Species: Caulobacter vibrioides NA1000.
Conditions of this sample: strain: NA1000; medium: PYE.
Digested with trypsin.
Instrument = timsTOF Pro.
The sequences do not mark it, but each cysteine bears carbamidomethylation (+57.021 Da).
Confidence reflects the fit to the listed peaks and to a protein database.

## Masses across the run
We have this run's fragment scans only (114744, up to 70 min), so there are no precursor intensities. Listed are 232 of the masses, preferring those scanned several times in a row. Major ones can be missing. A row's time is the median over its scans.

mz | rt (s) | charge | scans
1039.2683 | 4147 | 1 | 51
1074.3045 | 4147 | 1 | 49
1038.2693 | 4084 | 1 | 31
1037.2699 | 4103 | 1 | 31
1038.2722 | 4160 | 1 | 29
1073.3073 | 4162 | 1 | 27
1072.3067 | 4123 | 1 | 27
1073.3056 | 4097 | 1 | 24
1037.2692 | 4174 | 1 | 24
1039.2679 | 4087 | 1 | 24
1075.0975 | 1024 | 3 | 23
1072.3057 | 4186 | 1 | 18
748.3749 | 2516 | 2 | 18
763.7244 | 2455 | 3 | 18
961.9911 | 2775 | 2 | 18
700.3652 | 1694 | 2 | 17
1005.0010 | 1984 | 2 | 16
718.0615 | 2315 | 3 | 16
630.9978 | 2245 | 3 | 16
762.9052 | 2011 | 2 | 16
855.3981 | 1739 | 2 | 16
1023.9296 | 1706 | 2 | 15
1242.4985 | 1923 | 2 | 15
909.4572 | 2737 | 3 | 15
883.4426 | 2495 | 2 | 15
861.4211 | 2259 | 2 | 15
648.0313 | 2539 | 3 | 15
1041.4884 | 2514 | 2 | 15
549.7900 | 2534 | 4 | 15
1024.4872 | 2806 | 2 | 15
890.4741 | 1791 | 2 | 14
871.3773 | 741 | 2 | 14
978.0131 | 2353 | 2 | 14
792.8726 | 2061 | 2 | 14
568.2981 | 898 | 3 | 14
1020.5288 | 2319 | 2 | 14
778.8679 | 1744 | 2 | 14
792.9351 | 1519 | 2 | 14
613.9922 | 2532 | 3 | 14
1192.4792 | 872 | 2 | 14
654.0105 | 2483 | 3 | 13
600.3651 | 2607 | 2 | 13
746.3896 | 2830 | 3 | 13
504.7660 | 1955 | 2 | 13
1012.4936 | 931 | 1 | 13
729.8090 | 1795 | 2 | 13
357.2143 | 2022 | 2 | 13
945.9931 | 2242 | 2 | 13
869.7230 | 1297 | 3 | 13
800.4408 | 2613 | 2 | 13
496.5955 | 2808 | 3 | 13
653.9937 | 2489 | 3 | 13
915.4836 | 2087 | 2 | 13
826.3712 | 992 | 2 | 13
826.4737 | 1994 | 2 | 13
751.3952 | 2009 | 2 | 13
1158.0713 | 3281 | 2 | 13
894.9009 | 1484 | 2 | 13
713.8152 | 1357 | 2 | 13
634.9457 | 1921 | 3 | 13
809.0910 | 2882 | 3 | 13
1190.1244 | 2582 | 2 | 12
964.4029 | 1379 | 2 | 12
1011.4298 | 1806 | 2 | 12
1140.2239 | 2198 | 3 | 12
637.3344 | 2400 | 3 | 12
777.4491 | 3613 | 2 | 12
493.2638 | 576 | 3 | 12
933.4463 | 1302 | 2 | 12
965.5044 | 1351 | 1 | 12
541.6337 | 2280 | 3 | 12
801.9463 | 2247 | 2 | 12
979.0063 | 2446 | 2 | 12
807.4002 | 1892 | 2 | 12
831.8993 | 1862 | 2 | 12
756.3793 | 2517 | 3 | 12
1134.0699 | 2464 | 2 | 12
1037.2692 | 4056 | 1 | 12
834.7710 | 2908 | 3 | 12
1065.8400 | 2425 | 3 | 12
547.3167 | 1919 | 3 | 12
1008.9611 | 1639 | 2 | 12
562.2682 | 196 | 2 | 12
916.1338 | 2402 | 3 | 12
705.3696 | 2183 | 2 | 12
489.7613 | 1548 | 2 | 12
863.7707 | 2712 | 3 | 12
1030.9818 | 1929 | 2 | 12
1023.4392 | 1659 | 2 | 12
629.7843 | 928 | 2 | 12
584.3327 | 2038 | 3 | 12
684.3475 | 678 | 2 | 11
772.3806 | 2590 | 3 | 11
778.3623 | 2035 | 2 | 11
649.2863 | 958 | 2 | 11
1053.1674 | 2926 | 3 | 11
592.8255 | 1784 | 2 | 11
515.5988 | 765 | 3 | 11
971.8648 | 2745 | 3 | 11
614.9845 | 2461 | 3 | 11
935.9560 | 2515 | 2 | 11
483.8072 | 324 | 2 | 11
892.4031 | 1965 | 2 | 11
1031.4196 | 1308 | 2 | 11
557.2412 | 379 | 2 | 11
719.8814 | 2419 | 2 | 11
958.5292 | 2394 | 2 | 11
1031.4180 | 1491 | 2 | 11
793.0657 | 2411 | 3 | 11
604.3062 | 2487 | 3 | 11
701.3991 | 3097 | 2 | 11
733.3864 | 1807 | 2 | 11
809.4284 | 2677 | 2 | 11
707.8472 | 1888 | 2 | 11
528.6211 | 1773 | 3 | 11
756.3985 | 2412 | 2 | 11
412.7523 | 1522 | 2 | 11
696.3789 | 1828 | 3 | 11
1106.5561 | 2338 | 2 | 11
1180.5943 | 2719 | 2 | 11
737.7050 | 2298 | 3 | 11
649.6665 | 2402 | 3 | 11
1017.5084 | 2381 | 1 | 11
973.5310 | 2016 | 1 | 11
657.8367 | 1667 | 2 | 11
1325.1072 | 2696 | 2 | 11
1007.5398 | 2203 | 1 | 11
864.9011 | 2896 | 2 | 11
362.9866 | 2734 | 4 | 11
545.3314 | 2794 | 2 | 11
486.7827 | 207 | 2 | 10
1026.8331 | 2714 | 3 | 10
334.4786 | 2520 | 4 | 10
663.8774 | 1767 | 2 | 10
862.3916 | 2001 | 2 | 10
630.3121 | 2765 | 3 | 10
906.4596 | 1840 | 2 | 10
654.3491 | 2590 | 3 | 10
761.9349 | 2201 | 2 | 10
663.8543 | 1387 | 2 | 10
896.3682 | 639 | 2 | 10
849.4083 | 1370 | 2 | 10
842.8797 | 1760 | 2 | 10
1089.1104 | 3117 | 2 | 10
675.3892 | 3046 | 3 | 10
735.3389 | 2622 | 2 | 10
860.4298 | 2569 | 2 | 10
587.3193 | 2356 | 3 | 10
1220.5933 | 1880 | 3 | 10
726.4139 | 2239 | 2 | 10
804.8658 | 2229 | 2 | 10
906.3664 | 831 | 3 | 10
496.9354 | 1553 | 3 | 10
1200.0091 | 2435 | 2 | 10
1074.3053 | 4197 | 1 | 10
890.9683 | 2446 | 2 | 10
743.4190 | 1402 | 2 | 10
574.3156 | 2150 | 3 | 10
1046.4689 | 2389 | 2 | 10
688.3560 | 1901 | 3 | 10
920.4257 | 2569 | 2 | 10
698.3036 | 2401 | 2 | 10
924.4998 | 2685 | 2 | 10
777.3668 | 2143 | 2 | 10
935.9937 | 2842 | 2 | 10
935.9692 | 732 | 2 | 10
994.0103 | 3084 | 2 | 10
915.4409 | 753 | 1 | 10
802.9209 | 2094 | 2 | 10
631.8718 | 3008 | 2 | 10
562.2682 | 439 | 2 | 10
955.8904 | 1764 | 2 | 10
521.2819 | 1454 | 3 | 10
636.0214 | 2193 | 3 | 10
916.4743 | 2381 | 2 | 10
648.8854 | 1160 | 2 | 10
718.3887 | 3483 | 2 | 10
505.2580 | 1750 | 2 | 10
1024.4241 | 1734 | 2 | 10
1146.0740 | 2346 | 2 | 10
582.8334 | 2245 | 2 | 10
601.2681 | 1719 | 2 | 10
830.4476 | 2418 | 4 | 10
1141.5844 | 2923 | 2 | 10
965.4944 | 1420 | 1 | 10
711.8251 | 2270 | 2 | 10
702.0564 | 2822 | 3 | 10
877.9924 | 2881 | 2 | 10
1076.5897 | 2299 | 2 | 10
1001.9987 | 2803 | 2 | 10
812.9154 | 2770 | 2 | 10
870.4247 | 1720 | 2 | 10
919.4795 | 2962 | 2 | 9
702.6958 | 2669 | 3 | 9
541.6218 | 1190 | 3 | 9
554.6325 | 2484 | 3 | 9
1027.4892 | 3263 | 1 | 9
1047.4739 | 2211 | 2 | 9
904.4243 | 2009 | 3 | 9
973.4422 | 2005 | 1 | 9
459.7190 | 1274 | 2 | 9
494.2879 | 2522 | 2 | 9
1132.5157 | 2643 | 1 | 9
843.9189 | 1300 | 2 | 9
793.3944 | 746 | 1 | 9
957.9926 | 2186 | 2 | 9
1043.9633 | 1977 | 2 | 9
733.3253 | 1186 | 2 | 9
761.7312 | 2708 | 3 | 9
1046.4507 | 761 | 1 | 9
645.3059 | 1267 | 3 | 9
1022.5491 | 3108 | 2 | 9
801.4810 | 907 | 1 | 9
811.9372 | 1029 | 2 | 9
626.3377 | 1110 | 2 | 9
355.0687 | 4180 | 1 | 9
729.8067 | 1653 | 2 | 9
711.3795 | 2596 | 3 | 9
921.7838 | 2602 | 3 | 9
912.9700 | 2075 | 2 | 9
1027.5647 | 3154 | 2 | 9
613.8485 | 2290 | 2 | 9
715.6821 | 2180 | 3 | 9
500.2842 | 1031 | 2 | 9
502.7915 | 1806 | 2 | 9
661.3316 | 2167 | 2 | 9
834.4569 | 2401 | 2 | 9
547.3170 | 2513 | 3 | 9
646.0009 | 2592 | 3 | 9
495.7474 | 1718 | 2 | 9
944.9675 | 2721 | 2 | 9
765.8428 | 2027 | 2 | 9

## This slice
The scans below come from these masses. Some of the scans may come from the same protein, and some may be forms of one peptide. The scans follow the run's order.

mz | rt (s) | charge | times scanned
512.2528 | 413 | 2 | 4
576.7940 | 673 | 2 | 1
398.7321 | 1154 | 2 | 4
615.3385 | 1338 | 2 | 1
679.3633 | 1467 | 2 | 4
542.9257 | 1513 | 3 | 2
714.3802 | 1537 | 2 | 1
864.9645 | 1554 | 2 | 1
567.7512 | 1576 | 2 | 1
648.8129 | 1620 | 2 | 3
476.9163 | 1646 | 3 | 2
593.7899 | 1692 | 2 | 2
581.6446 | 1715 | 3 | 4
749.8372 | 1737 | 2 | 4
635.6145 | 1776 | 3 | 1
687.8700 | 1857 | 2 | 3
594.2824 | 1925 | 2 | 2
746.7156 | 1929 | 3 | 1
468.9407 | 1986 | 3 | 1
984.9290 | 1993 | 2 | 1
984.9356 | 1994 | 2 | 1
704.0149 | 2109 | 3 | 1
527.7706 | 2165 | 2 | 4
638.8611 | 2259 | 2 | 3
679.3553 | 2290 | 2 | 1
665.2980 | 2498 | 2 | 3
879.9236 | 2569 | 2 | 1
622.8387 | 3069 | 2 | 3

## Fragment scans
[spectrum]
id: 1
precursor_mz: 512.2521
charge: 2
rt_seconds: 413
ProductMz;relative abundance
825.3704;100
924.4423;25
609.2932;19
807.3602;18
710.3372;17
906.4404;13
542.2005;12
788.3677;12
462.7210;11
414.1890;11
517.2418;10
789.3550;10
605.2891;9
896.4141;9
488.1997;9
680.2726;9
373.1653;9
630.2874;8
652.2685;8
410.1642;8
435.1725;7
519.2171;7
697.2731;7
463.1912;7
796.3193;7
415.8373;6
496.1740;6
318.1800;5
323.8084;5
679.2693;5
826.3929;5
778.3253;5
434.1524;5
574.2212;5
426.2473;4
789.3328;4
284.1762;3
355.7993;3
Peptide matches:
1) VVDTGMHHK (prob. 99%)
From: Conserved hypothetical cytosolic protein (CCNA_01139, A0A0H3C6K4)
Peak labels: 284.18 = y2, 462.72 = y8^2, 463.19 = internal GMHH, 609.29 = y5, 710.34 = y6, 807.36 = y7-H2O, 825.37 = y7, 906.44 = y8-H2O, 924.44 = y8

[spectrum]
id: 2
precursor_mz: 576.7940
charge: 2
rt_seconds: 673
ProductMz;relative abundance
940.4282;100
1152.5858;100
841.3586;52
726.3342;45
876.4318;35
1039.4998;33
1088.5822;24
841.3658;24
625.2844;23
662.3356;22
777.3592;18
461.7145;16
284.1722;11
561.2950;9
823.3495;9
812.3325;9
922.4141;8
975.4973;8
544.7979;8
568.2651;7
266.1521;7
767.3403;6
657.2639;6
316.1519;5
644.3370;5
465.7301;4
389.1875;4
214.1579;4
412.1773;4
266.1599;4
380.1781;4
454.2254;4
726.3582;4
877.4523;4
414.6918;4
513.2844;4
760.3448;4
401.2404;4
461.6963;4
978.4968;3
Peptide matches:
1) LVVDTGM[+15.9949]HHK (prob. 99%)
From: Conserved hypothetical cytosolic protein (CCNA_01139, A0A0H3C6K4)
Peak labels: 266.16 = y2-H2O, 284.17 = y2, 316.15 = internal VDT, 412.18 = y7-H2O^2, 461.71 = y8-H2O^2, 544.80 = precursor-CH4SO^2, 568.27 = y4, 625.28 = y5, 662.34 = y6-CH4SO, 726.33 = y6, 777.36 = y7-CH4SO, 823.35 = y7-H2O, 841.36 = y7, 876.43 = y8-CH4SO, 922.41 = y8-H2O, 940.43 = y8, 975.50 = y9-CH4SO, 1039.50 = y9, 1152.59 = precursor

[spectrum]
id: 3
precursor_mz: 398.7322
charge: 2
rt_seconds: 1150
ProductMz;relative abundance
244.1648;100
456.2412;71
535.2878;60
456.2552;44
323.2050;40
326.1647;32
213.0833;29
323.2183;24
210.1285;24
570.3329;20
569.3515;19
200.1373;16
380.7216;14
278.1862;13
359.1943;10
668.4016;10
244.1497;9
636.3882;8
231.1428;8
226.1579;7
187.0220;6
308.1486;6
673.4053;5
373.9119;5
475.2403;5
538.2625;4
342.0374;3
Peptide matches:
1) QVLPDPK (prob. 98%)
From: Small ribosomal subunit protein uS7 (rpsG, B8H415)
Peak labels: 200.14 = a2, 244.16 = y2, 323.21 = b3-H2O, 359.19 = y3, 456.24 = y4, 535.29 = b5-H2O, 668.40 = y6

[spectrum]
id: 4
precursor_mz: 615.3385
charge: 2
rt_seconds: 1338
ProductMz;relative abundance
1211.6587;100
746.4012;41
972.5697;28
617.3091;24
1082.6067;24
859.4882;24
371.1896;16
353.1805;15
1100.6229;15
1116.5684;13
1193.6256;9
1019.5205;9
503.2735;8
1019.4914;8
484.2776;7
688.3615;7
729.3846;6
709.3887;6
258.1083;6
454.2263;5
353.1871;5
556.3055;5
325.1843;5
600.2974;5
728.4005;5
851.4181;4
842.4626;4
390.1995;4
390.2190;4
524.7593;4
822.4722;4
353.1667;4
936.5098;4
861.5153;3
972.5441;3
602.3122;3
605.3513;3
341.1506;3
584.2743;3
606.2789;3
Peptide matches:
1) EQLIKDLNEK (prob. 99%)
From: Conserved hypothetical cytosolic protein (CCNA_01139, A0A0H3C6K4)
Peak labels: 258.11 = b2, 353.18 = b3-H2O, 371.19 = b3, 390.20 = y3, 484.28 = b4, 503.27 = y4, 600.30 = y5-H2O, 709.39 = b6-H2O, 728.40 = y6-H2O, 729.38 = y6-NH3, 746.40 = y6, 822.47 = b7-H2O, 842.46 = y7-NH3, 859.49 = y7, 936.51 = b8-H2O, 972.57 = y8, 1082.61 = y9-H2O, 1100.62 = y9

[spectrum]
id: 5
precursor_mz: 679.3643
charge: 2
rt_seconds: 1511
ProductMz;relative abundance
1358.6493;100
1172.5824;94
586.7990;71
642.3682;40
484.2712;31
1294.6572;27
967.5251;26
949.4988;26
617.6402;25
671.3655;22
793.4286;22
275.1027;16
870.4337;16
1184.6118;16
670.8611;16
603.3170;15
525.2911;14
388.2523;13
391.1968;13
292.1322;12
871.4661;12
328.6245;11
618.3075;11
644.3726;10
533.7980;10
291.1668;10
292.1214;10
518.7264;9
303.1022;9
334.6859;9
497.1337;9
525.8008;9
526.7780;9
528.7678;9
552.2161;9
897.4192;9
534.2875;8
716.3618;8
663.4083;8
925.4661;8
Peptide matches:
1) YQVPVEVRPDR (prob. 30%)
From: Small ribosomal subunit protein uS7 (rpsG, B8H415), if the peptide is right
Peak labels: 275.10 = b2-NH3, 292.13 = b2, 391.20 = b3, 484.27 = y8^2, 525.29 = y4-H2O, 533.80 = y9^2, 642.37 = y5, 670.86 = precursor-NH3^2, 671.37 = precursor-NH3^2 13C, 716.36 = b6, 967.53 = y8

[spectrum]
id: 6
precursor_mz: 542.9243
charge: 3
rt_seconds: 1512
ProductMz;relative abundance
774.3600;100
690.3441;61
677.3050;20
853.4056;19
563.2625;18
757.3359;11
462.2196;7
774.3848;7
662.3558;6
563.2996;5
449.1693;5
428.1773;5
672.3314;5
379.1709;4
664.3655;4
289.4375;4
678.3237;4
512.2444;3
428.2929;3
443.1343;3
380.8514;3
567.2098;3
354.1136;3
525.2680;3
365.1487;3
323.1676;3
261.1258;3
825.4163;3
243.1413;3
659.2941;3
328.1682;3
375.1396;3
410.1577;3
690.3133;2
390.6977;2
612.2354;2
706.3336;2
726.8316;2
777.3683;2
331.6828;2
Peptide matches:
1) KLGEDFYPNTDEAK (prob. 90%)
From: Conserved hypothetical cytosolic protein (CCNA_01139, A0A0H3C6K4)
Peak labels: 379.17 = y7-NH3^2, 428.18 = internal PNTD, 462.22 = y4, 525.27 = b5-H2O, 563.26 = y5, 659.29 = y6-H2O, 672.33 = b6-H2O, 677.31 = y6, 690.34 = b6, 757.34 = y7-NH3, 774.36 = y7, 825.42 = a7, 853.41 = b7

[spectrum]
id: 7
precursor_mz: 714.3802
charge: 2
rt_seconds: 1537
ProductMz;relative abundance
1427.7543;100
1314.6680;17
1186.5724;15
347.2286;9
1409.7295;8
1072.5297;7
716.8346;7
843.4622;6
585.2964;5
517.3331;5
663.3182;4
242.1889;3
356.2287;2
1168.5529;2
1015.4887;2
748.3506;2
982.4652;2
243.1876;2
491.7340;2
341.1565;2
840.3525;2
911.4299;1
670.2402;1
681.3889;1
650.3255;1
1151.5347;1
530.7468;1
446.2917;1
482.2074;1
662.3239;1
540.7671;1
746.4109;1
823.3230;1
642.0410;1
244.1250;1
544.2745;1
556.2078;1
Peptide matches:
1) LKNGGDYYAVSLK (prob. 99%)
From: Conserved hypothetical cytosolic protein (CCNA_01139, A0A0H3C6K4)
Peak labels: 242.19 = b2, 347.23 = y3, 356.23 = b3, 446.29 = y4, 491.73 = b9^2, 517.33 = y5, 585.30 = b6, 748.35 = b7, 843.46 = y7, 911.43 = b8, 982.47 = b9, 1072.53 = y10, 1151.53 = b11-NH3, 1168.55 = b11, 1186.57 = y11, 1314.67 = y12, 1427.75 = precursor

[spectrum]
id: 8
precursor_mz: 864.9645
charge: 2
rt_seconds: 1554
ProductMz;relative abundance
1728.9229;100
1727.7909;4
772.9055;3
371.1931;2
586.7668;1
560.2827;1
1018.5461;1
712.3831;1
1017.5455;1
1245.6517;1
Peptide matches:
1) LAGELLDASNNRGTAVK (prob. 90%)
From: Small ribosomal subunit protein uS7 (rpsG, B8H415)
Peak labels: 371.19 = b4, 712.38 = b7, 772.91 = y15^2, 1017.55 = y10, 1018.55 = y10 13C, 1245.65 = y12, 1728.92 = precursor

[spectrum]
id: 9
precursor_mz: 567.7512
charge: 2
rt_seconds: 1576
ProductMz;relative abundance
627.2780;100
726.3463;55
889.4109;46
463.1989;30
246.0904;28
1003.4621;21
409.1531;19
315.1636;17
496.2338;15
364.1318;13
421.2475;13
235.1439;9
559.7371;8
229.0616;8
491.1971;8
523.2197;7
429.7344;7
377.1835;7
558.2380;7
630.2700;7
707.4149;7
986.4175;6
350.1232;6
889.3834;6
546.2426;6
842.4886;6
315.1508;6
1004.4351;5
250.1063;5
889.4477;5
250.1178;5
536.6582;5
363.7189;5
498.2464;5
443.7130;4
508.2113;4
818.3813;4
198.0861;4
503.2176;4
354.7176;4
Peptide matches:
1) MNYVMYEGK (prob. 99%)
From: Small ribosomal subunit protein uS7 (rpsG, B8H415)
Peak labels: 229.06 = b2-NH3, 246.09 = b2, 315.16 = y3-H2O, 377.18 = internal NYV, 409.15 = b3, 491.20 = b4-NH3, 496.23 = y4, 523.22 = internal VMYE, 627.28 = y5, 726.35 = y6, 889.41 = y7, 986.42 = y8-NH3, 1003.46 = y8

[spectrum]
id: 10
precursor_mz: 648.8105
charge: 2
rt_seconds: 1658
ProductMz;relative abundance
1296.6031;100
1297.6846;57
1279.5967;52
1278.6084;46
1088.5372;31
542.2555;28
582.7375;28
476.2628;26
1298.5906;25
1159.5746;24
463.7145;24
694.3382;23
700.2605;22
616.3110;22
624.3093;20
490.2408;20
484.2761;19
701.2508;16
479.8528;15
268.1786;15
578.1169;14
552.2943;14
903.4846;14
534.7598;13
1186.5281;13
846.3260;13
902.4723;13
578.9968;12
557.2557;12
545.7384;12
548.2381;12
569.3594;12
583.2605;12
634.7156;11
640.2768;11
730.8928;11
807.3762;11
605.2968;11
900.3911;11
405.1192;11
Peptide matches: no confident match

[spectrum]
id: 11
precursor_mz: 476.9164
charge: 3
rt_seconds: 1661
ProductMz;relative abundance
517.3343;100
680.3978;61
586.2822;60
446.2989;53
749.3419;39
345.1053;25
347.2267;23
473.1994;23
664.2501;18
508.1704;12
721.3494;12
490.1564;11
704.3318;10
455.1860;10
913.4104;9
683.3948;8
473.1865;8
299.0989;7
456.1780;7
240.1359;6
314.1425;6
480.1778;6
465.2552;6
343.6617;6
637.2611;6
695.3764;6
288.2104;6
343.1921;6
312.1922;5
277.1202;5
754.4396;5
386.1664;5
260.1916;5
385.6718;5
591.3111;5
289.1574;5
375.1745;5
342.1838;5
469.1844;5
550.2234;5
Compared with scan 7, this peptide measures about 0.98 Da heavier. Shared peaks include that scan's y3, y4 and y5. Shifted by that mass: that scan's b6 to 586.28, b7 to 749.34.
Peptide matches:
1) LKN[+0.9840]GGDYYAVSLK (prob. 85%)
From: Conserved hypothetical cytosolic protein (CCNA_01139, A0A0H3C6K4)
Peak labels: 345.11 = internal N[+0.9840]GGD, 347.23 = y3, 375.17 = b7^2, 446.30 = y4, 517.33 = y5, 586.28 = b6, 680.40 = y6, 721.35 = a7, 749.34 = b7

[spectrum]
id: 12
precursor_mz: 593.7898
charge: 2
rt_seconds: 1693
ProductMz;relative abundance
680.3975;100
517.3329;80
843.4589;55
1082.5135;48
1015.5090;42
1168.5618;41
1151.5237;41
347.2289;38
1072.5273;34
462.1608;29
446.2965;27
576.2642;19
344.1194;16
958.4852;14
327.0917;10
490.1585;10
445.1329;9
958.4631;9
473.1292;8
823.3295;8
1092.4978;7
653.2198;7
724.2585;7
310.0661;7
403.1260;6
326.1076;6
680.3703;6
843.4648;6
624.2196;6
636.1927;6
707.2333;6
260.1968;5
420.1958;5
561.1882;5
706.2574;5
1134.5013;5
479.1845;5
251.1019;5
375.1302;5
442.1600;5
Relative to scan 7, this peptide measures about 241.18 Da lighter. The peaks in common include scan 7's y3, y4, y5, y7 and y10. Moved by the same mass: that scan's b6 to 344.12 (b4 here).
Peptide matches:
1) NGGDYYAVSLK (prob. 99%)
From: Conserved hypothetical cytosolic protein (CCNA_01139, A0A0H3C6K4)
Peak labels: 260.20 = y2, 326.11 = b4-H2O, 327.09 = b4-NH3, 344.12 = b4, 347.23 = y3, 442.16 = internal DYY, 446.30 = y4, 490.16 = b5-NH3, 517.33 = y5, 653.22 = b6-NH3, 680.40 = y6, 724.26 = b7-NH3, 823.33 = b8-NH3, 843.46 = y7, 958.49 = y8, 1015.51 = y9, 1072.53 = y10

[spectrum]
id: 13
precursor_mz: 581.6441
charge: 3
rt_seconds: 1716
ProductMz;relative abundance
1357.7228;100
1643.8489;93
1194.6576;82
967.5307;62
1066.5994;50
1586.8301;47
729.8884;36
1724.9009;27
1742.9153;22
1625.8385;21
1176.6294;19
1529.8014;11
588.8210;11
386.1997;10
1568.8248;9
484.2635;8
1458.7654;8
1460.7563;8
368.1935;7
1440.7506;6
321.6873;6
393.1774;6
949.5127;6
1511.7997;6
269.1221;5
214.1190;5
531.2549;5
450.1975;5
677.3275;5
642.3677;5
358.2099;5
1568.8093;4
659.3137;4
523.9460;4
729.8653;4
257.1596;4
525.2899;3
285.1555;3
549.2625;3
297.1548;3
Peptide matches:
1) VGGATYQVPVEVRPDR (prob. 99%)
From: Small ribosomal subunit protein uS7 (rpsG, B8H415)
Peak labels: 214.12 = b3, 257.16 = a4, 285.16 = b4, 321.69 = y5^2, 358.21 = a5, 368.19 = b5-H2O, 386.20 = b5, 393.18 = internal TYQ, 484.26 = y8^2, 525.29 = y4-H2O, 531.25 = b6-H2O, 549.26 = b6, 588.82 = y10-H2O^2, 642.37 = y5, 659.31 = b7-H2O, 677.33 = b7, 729.89 = y12^2, 949.51 = y8-H2O, 967.53 = y8, 1066.60 = y9, 1194.66 = y10, 1357.72 = y11, 1440.75 = y12-H2O, 1458.77 = y12, 1511.80 = y13-H2O, 1529.80 = y13, 1568.81 = b15, 1568.82 = y14-H2O, 1586.83 = y14, 1625.84 = y15-H2O, 1643.85 = y15, 1742.92 = precursor

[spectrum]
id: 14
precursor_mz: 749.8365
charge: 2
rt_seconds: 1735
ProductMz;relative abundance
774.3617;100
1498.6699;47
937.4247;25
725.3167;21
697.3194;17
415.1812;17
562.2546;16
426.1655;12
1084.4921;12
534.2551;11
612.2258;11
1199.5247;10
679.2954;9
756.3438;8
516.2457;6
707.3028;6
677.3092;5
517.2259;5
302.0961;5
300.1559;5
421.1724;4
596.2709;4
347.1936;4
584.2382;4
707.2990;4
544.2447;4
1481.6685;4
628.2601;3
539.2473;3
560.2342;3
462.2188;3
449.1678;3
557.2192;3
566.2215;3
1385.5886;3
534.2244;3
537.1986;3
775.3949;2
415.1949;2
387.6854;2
Compared with scan 6, this peptide measures about 128.09 Da lighter. Recurring here: that scan's y4, y6 and y7. Shifted by that mass: scan 6's b6 to 562.25 (b5 here), b7 to 725.32 (b6 here).
Peptide matches:
1) LGEDFYPNTDEAK (prob. 99%)
From: Conserved hypothetical cytosolic protein (CCNA_01139, A0A0H3C6K4)
Peak labels: 300.16 = b3, 302.10 = internal GED, 347.19 = y3, 387.69 = y7^2, 415.18 = b4, 426.17 = internal DFY, 449.17 = internal GEDF, 462.22 = y4, 534.26 = a5, 544.24 = b5-H2O, 557.22 = internal PNTDE, 562.25 = b5, 628.26 = internal PNTDEA, 677.31 = y6, 697.32 = a6, 707.30 = b6-H2O, 725.32 = b6, 756.34 = y7-H2O, 774.36 = y7, 937.42 = y8, 1084.49 = y9, 1199.52 = y10, 1385.59 = y12, 1498.67 = precursor

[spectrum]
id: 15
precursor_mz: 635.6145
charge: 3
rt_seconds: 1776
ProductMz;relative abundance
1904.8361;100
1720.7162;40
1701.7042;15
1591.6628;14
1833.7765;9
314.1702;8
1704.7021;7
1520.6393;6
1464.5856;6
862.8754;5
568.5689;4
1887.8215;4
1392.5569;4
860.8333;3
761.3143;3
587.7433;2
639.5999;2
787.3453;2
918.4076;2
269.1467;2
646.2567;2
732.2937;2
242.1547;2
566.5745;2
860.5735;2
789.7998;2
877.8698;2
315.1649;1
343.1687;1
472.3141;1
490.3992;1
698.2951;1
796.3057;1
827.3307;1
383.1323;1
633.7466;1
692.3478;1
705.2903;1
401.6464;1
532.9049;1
Peptide matches: no peptide assigned

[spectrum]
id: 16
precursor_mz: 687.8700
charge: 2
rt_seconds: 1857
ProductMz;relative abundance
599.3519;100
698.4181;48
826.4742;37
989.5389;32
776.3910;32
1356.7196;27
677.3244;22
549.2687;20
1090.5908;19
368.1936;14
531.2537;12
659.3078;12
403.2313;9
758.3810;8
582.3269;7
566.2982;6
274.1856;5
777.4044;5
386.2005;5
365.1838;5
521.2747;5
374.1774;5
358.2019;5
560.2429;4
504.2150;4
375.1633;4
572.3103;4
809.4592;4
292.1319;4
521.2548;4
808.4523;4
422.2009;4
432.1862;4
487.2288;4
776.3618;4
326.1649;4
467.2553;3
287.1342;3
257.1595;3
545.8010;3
Compared with scan 13, the neutral mass is about 368.19 Da lighter. Recurring here: scan 13's b5, b6 and b7. Moved by the same mass: that scan's y5 to 274.19 (y2 here), y8 to 599.35 (y5 here), y9 to 698.42 (y6 here), y10 to 826.47 (y7 here), y11 to 989.54 (y8 here).
Peptide matches:
1) VGGATYQVPVEVR (prob. 99%)
From: Small ribosomal subunit protein uS7 (rpsG, B8H415)
Peak labels: 257.16 = y2-NH3, 274.19 = y2, 287.13 = internal GGAT, 368.19 = b5-H2O, 386.20 = b5, 403.23 = y3, 521.27 = a6, 531.25 = b6-H2O, 545.80 = y9^2, 549.27 = b6, 572.31 = y10-H2O^2, 582.33 = y5-NH3, 599.35 = y5, 659.31 = b7-H2O, 677.32 = b7, 698.42 = y6, 758.38 = b8-H2O, 776.39 = b8, 808.45 = y7-H2O, 809.46 = y7-NH3, 826.47 = y7, 989.54 = y8, 1090.59 = y9

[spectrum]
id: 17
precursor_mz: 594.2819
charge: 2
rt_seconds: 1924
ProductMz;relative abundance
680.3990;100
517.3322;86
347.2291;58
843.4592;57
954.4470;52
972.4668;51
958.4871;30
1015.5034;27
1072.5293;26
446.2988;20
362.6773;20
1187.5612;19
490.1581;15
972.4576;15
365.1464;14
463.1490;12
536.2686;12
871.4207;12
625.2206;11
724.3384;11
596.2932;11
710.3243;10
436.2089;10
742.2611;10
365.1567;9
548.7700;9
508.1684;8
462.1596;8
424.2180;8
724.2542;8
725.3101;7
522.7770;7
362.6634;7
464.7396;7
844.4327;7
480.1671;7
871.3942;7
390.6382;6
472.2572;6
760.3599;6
Compared with scan 12, this peptide measures about 0.98 Da heavier. Shared peaks include scan 12's y3, y4, y5, y6, y7, y8, y9 and y10.
Peptide matches:
1) N[+0.9840]GGDYYAVSLK (prob. 99%)
From: Conserved hypothetical cytosolic protein (CCNA_01139, A0A0H3C6K4)
Peak labels: 347.23 = y3, 446.30 = y4, 490.16 = b5-H2O, 508.17 = b5, 517.33 = y5, 680.40 = y6, 724.25 = b7-H2O, 742.26 = b7, 843.46 = y7, 958.49 = y8, 1015.50 = y9, 1072.53 = y10, 1187.56 = precursor

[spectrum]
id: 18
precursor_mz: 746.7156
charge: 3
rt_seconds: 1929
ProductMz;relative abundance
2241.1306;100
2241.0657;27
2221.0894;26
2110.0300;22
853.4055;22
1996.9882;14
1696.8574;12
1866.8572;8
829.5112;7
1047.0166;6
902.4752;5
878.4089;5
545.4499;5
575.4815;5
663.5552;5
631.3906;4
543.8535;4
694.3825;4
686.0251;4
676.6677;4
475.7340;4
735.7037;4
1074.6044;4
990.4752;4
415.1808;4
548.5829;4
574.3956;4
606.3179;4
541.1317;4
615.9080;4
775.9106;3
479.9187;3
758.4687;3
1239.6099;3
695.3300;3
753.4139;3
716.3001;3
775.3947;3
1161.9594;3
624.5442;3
Peptide matches:
1) KLGEDFYPNTDEAKEQLIK (prob. 90%)
From: Conserved hypothetical cytosolic protein (CCNA_01139, A0A0H3C6K4)
Peak labels: 415.18 = internal LGED, 475.73 = b8^2, 758.47 = y6, 829.51 = y7, 853.41 = b7, 2110.03 = y18

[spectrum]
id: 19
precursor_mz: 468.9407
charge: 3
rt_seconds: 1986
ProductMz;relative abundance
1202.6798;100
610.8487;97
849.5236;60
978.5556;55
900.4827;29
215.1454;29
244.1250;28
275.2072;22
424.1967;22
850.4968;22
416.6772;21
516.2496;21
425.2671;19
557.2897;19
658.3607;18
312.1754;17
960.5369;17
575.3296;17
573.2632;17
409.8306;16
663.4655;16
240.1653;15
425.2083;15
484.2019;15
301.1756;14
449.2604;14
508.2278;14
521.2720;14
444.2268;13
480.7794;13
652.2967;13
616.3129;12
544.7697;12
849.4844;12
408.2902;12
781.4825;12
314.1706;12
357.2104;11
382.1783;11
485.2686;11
Peptide matches:
1) AIEIEADKLFKK (prob. 99%)
From: Conserved hypothetical cytosolic protein (CCNA_01139, A0A0H3C6K4)
Peak labels: 275.21 = y2, 314.17 = b3, 425.27 = y7^2, 480.78 = y8-H2O^2, 557.29 = b10-NH3^2, 610.85 = y10^2, 663.47 = y5, 849.52 = y7, 960.54 = y8-H2O, 978.56 = y8, 1202.68 = y10-H2O

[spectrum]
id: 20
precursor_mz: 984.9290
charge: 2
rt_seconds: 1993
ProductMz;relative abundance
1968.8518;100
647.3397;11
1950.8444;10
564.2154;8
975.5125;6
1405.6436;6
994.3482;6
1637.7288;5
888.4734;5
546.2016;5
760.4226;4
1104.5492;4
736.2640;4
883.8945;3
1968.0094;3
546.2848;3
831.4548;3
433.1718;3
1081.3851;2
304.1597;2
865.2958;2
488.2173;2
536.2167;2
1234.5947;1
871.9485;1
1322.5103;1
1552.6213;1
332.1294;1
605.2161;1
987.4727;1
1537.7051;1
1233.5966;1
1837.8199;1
Peptide matches:
1) MAETMGDEESGAITEIER (prob. 99%)
From: Conserved hypothetical cytosolic protein (CCNA_01139, A0A0H3C6K4)
Peak labels: 304.16 = y2, 332.13 = b3, 433.17 = b4, 536.22 = a5, 546.20 = b5-H2O, 546.28 = y4, 564.22 = b5, 647.34 = y5, 736.26 = b7, 760.42 = y6, 831.45 = y7, 865.30 = b8, 883.89 = y16^2, 888.47 = y8, 975.51 = y9, 994.35 = b9, 1081.39 = b10, 1104.55 = y10, 1233.60 = y11, 1234.59 = y11 13C, 1322.51 = b13, 1405.64 = y13, 1552.62 = b15, 1637.73 = y15, 1837.82 = y17, 1968.85 = precursor

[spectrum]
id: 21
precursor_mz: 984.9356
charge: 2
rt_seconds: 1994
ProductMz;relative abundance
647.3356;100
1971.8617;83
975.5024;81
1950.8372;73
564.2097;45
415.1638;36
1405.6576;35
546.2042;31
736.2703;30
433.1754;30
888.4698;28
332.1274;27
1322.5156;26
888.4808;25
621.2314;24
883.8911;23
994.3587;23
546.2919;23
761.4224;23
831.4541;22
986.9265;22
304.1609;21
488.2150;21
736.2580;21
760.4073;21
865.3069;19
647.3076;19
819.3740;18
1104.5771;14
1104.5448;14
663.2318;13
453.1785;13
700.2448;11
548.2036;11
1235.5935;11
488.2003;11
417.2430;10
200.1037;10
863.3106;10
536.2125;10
Same precursor as scan 20 and at about the same time. Shared peaks include that scan's y5, y6, y7, y8, y9, y10, y13 and y16^2.
Peptide matches:
1) MAETMGDEESGAITEIER (prob. 99%)
From: Conserved hypothetical cytosolic protein (CCNA_01139, A0A0H3C6K4)
Peak labels: 304.16 = y2, 332.13 = b3, 415.16 = b4-H2O, 417.24 = y3, 433.18 = b4, 546.20 = b5-H2O, 546.29 = y4, 564.21 = b5, 621.23 = b6, 647.34 = y5, 736.26 = b7, 760.41 = y6, 819.37 = y15^2, 831.45 = y7, 865.31 = b8, 883.89 = y16^2, 888.48 = y8, 975.50 = y9, 994.36 = b9, 1104.54 = y10, 1322.52 = b13, 1405.66 = y13

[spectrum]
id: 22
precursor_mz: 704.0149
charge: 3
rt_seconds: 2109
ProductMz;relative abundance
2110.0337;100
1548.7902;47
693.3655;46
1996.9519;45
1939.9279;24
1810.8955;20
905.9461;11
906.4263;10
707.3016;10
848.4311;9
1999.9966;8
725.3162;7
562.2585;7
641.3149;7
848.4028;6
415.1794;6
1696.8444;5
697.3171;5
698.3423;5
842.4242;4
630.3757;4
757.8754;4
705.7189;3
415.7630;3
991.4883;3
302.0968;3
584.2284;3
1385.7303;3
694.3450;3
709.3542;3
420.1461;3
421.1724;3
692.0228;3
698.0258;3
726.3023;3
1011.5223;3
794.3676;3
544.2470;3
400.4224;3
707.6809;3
Against scan 14, this peptide measures about 611.36 Da heavier. Shared peaks include scan 14's b4, b5 and b6. Moved by the same mass, divided by the ion's charge: scan 14's y7 to 1385.73 (y12 here), y7^2 to 693.37 (y12^2 here), y8 to 1548.79 (y13 here), y10 to 1810.90 (y15 here), y12 to 1996.95 (y17 here).
Peptide matches:
1) LGEDFYPNTDEAKEQLIK (prob. 90%)
From: Conserved hypothetical cytosolic protein (CCNA_01139, A0A0H3C6K4)
Peak labels: 302.10 = internal GED, 415.18 = b4, 544.25 = b5-H2O, 562.26 = b5, 630.38 = y5, 693.37 = y12^2, 697.32 = a6, 698.34 = precursor-NH3^3, 707.30 = b6-H2O, 725.32 = b6, 848.43 = y14^2, 905.95 = y15^2, 1385.73 = y12, 1548.79 = y13, 1810.90 = y15, 1939.93 = y16, 1996.95 = y17, 2110.03 = precursor

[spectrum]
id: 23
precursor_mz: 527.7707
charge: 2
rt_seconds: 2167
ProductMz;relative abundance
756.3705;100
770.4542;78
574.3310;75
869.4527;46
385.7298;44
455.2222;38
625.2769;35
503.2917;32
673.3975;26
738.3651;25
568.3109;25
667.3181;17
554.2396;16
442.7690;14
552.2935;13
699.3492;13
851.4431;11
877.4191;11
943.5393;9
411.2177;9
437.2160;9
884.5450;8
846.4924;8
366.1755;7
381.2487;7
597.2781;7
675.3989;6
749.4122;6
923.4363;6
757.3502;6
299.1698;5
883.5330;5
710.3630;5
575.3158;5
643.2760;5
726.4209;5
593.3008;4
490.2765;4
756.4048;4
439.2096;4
Peptide matches:
1) GQIGMLHDAL (prob. 99%)
From: Conserved hypothetical cytosolic protein (CCNA_01139, A0A0H3C6K4)
Peak labels: 299.17 = b3, 366.18 = internal LHD, 437.22 = y4-H2O, 439.21 = internal GMLH, 455.22 = y4, 568.31 = y5, 699.35 = y6, 738.37 = y7-H2O, 756.37 = y7, 851.44 = y8-H2O, 869.45 = y8, 923.44 = b9

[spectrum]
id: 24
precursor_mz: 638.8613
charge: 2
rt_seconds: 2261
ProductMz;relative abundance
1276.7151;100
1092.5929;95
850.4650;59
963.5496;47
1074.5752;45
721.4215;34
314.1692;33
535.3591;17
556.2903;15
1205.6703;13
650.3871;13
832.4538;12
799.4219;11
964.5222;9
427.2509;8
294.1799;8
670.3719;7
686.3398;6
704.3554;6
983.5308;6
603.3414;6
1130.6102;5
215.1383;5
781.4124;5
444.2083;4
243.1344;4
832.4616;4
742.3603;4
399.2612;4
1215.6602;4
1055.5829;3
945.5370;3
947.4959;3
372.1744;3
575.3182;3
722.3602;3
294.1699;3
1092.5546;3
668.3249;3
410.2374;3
Against scan 19, the neutral mass is about 128.09 Da lighter. Shared peaks include scan 19's b3. Moved by the same mass: that scan's y7 to 721.42 (y6 here), y8 to 850.47 (y7 here).
Peptide matches:
1) AIEIEADKLFK (prob. 99%)
From: Conserved hypothetical cytosolic protein (CCNA_01139, A0A0H3C6K4)
Peak labels: 215.14 = internal IE-CO, 243.13 = internal IE, 294.18 = y2, 314.17 = b3, 372.17 = internal EIE, 399.26 = a4, 427.25 = b4, 444.21 = internal EADK, 535.36 = y4, 556.29 = b5, 603.34 = y10^2, 650.39 = y5, 721.42 = y6, 742.36 = b7, 832.45 = y7-H2O, 850.47 = y7, 945.54 = y8-H2O, 963.55 = y8, 983.53 = b9, 1074.58 = y9-H2O, 1092.59 = y9, 1130.61 = b10, 1205.67 = y10, 1276.72 = precursor

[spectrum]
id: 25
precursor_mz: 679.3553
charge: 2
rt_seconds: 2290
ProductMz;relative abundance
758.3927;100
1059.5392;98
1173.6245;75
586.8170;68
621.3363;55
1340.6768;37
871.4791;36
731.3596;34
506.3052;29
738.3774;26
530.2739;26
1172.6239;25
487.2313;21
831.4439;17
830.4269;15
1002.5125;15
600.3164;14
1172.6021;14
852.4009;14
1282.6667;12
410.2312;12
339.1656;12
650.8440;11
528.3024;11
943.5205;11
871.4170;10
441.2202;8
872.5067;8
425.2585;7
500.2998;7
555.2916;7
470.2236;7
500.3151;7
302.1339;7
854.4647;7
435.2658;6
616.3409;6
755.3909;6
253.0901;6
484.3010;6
Relative to scan 23, the neutral mass is about 303.17 Da heavier. Shifted by that mass: that scan's y4 to 758.39 (y6 here), y5 to 871.48 (y7 here), y6 to 1002.51 (y8 here), y7 to 1059.54 (y9 here), y8 to 1172.62 (y10 here).
Peptide matches:
1) GQIGMLHDALFR (prob. 99%)
From: Conserved hypothetical cytosolic protein (CCNA_01139, A0A0H3C6K4)
Peak labels: 339.17 = b4-NH3, 435.27 = y3, 487.23 = b5, 506.31 = y4, 530.27 = y9^2, 586.82 = y10^2, 600.32 = b6, 621.34 = y5, 650.84 = y11^2, 758.39 = y6, 852.40 = b8, 871.48 = y7, 1002.51 = y8, 1059.54 = y9, 1172.62 = y10, 1282.67 = y11-H2O
Probable co-eluting peptide: ATELLVDEVAAAR, 2+, precursor 679.37. Ions: 302.13 = b3, 528.30 = b5, 616.34 = y6, 943.52 = y9

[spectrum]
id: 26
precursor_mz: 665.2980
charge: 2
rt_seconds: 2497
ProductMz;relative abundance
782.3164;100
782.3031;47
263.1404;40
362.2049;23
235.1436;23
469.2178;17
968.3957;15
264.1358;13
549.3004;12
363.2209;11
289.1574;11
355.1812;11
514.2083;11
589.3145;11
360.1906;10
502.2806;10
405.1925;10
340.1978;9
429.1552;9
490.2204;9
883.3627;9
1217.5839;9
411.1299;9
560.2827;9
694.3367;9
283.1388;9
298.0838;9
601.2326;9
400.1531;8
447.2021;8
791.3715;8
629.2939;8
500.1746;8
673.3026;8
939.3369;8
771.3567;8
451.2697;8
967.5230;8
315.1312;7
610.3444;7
Peptide matches:
1) YVVWPGQACSY (prob. 65%)
From: Conserved hypothetical cytosolic protein (CCNA_01139, A0A0H3C6K4), if the peptide is right
Peak labels: 235.14 = a2, 263.14 = b2, 283.14 = internal PGQ, 362.20 = b3, 411.13 = y3-H2O, 469.22 = internal WPGQ, 500.17 = y4, 514.21 = internal PGQAC, 782.32 = y7, 968.40 = y8

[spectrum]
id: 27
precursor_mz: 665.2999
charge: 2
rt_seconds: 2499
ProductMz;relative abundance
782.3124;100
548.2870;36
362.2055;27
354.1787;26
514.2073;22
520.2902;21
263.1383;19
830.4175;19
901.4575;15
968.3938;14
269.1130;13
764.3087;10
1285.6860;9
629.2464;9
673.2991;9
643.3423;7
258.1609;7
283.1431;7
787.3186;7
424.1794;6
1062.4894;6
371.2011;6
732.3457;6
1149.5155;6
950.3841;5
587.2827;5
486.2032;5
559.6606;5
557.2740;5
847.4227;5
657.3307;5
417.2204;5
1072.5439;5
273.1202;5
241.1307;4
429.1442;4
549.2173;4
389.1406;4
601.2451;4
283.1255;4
Peptide matches:
1) YVVWPGQACSY (prob. 99%)
From: Conserved hypothetical cytosolic protein (CCNA_01139, A0A0H3C6K4)
Peak labels: 263.14 = b2, 269.11 = y2, 354.18 = internal PGQA, 362.21 = b3, 429.14 = y3, 514.21 = internal PGQAC, 520.29 = a4, 548.29 = b4, 764.31 = y7-H2O, 782.31 = y7, 830.42 = b7, 901.46 = b8, 950.38 = y8-H2O, 968.39 = y8

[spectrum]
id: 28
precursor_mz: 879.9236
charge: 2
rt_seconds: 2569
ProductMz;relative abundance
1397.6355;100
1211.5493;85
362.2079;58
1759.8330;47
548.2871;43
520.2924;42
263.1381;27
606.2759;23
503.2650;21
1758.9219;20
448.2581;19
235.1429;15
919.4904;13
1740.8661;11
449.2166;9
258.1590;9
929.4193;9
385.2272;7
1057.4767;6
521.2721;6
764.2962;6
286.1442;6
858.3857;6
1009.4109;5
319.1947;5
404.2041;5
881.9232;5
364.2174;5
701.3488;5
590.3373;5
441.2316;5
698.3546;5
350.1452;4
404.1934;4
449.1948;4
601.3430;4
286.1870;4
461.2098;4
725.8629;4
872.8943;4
Compared with scan 27, this peptide measures about 429.25 Da heavier. Shared peaks include that scan's b2, b3 and b4. Moved by the same mass: that scan's y2 to 698.35 (y6 here), y3 to 858.39 (y7 here), y7 to 1211.55 (y11 here), y8 to 1397.64 (y12 here).
Peptide matches:
1) YVVWPGQACSYMIGK (prob. 99%)
From: Conserved hypothetical cytosolic protein (CCNA_01139, A0A0H3C6K4)
Peak labels: 235.14 = a2, 263.14 = b2, 362.21 = b3, 448.26 = y4, 520.29 = a4, 548.29 = b4, 606.28 = y11^2, 698.35 = y6, 858.39 = y7, 929.42 = y8, 1057.48 = y9, 1211.55 = y11, 1397.64 = y12

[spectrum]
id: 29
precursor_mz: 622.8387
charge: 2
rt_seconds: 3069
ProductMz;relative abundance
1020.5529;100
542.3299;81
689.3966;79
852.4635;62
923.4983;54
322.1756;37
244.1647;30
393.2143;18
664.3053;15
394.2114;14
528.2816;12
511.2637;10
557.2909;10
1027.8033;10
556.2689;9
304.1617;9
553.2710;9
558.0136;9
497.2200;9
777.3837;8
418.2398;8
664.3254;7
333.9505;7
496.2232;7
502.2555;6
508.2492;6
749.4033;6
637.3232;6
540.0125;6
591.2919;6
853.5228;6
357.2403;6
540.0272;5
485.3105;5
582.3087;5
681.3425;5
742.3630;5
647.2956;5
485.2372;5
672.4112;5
Peptide matches:
1) [-17.0265]-QLPAYFGQLPK (prob. 99%)
From: Conserved hypothetical cytosolic protein (CCNA_01139, A0A0H3C6K4)
Peak labels: 244.16 = y2, 304.16 = b3-H2O, 322.18 = b3, 393.21 = b4, 485.31 = y4, 528.28 = a5, 542.33 = y5, 556.27 = b5, 664.31 = internal PAYFGQ, 689.40 = y6, 742.36 = b7-H2O, 852.46 = y7, 923.50 = y8, 1020.55 = y9

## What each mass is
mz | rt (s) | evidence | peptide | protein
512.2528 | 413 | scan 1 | VVDTGMHHK | Conserved hypothetical cytosolic protein (A0A0H3C6K4)
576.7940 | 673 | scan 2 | LVVDTGM[+15.9949]HHK | Conserved hypothetical cytosolic protein (A0A0H3C6K4)
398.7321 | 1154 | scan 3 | QVLPDPK | rpsG
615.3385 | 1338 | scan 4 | EQLIKDLNEK | Conserved hypothetical cytosolic protein (A0A0H3C6K4)
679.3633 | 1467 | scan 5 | YQVPVEVRPDR (only a guess) | rpsG, if the peptide is right
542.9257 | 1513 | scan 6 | KLGEDFYPNTDEAK | Conserved hypothetical cytosolic protein (A0A0H3C6K4)
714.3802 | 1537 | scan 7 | LKNGGDYYAVSLK | Conserved hypothetical cytosolic protein (A0A0H3C6K4)
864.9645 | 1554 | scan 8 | LAGELLDASNNRGTAVK | rpsG
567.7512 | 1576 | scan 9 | MNYVMYEGK | rpsG
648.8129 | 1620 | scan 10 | unlabelled | -
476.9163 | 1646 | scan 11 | LKN[+0.9840]GGDYYAVSLK | Conserved hypothetical cytosolic protein (A0A0H3C6K4)
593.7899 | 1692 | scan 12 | NGGDYYAVSLK | Conserved hypothetical cytosolic protein (A0A0H3C6K4)
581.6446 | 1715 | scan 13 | VGGATYQVPVEVRPDR | rpsG
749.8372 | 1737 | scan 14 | LGEDFYPNTDEAK | Conserved hypothetical cytosolic protein (A0A0H3C6K4)
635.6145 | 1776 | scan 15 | unlabelled | -
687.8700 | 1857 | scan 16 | VGGATYQVPVEVR | rpsG
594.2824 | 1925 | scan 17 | N[+0.9840]GGDYYAVSLK | Conserved hypothetical cytosolic protein (A0A0H3C6K4)
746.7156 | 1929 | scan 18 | KLGEDFYPNTDEAKEQLIK | Conserved hypothetical cytosolic protein (A0A0H3C6K4)
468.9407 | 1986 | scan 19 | AIEIEADKLFKK | Conserved hypothetical cytosolic protein (A0A0H3C6K4)
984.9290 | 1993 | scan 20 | MAETMGDEESGAITEIER | Conserved hypothetical cytosolic protein (A0A0H3C6K4)
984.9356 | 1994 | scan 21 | MAETMGDEESGAITEIER | Conserved hypothetical cytosolic protein (A0A0H3C6K4)
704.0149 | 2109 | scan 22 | LGEDFYPNTDEAKEQLIK | Conserved hypothetical cytosolic protein (A0A0H3C6K4)
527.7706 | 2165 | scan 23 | GQIGMLHDAL | Conserved hypothetical cytosolic protein (A0A0H3C6K4)
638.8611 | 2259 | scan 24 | AIEIEADKLFK | Conserved hypothetical cytosolic protein (A0A0H3C6K4)
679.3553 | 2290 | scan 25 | GQIGMLHDALFR | Conserved hypothetical cytosolic protein (A0A0H3C6K4)
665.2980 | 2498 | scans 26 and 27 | YVVWPGQACSY | Conserved hypothetical cytosolic protein (A0A0H3C6K4)
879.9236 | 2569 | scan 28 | YVVWPGQACSYMIGK | Conserved hypothetical cytosolic protein (A0A0H3C6K4)
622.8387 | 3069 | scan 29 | [-17.0265]-QLPAYFGQLPK | Conserved hypothetical cytosolic protein (A0A0H3C6K4)

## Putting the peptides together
- Scans 1, 2, 4, 6, 7, 11, 12, 14, 17, 18, 19, 20, 21, 22, 23, 24, 25, 27, 28 and 29: 17 peptides of Conserved hypothetical cytosolic protein (CCNA_01139, A0A0H3C6K4). These scans cover residues 278-290, 312-323, 337-360, 367-377, 487-498, 502-511 and 522-554 of its 607 residues. Scan 26 may belong here too.
- Scans 3, 8, 9, 13 and 16: 5 peptides of Small ribosomal subunit protein uS7 (rpsG, B8H415). These scans cover residues 11-17, 27-35, 81-96 and 121-137 of its 157 residues. Scan 5 may belong here too.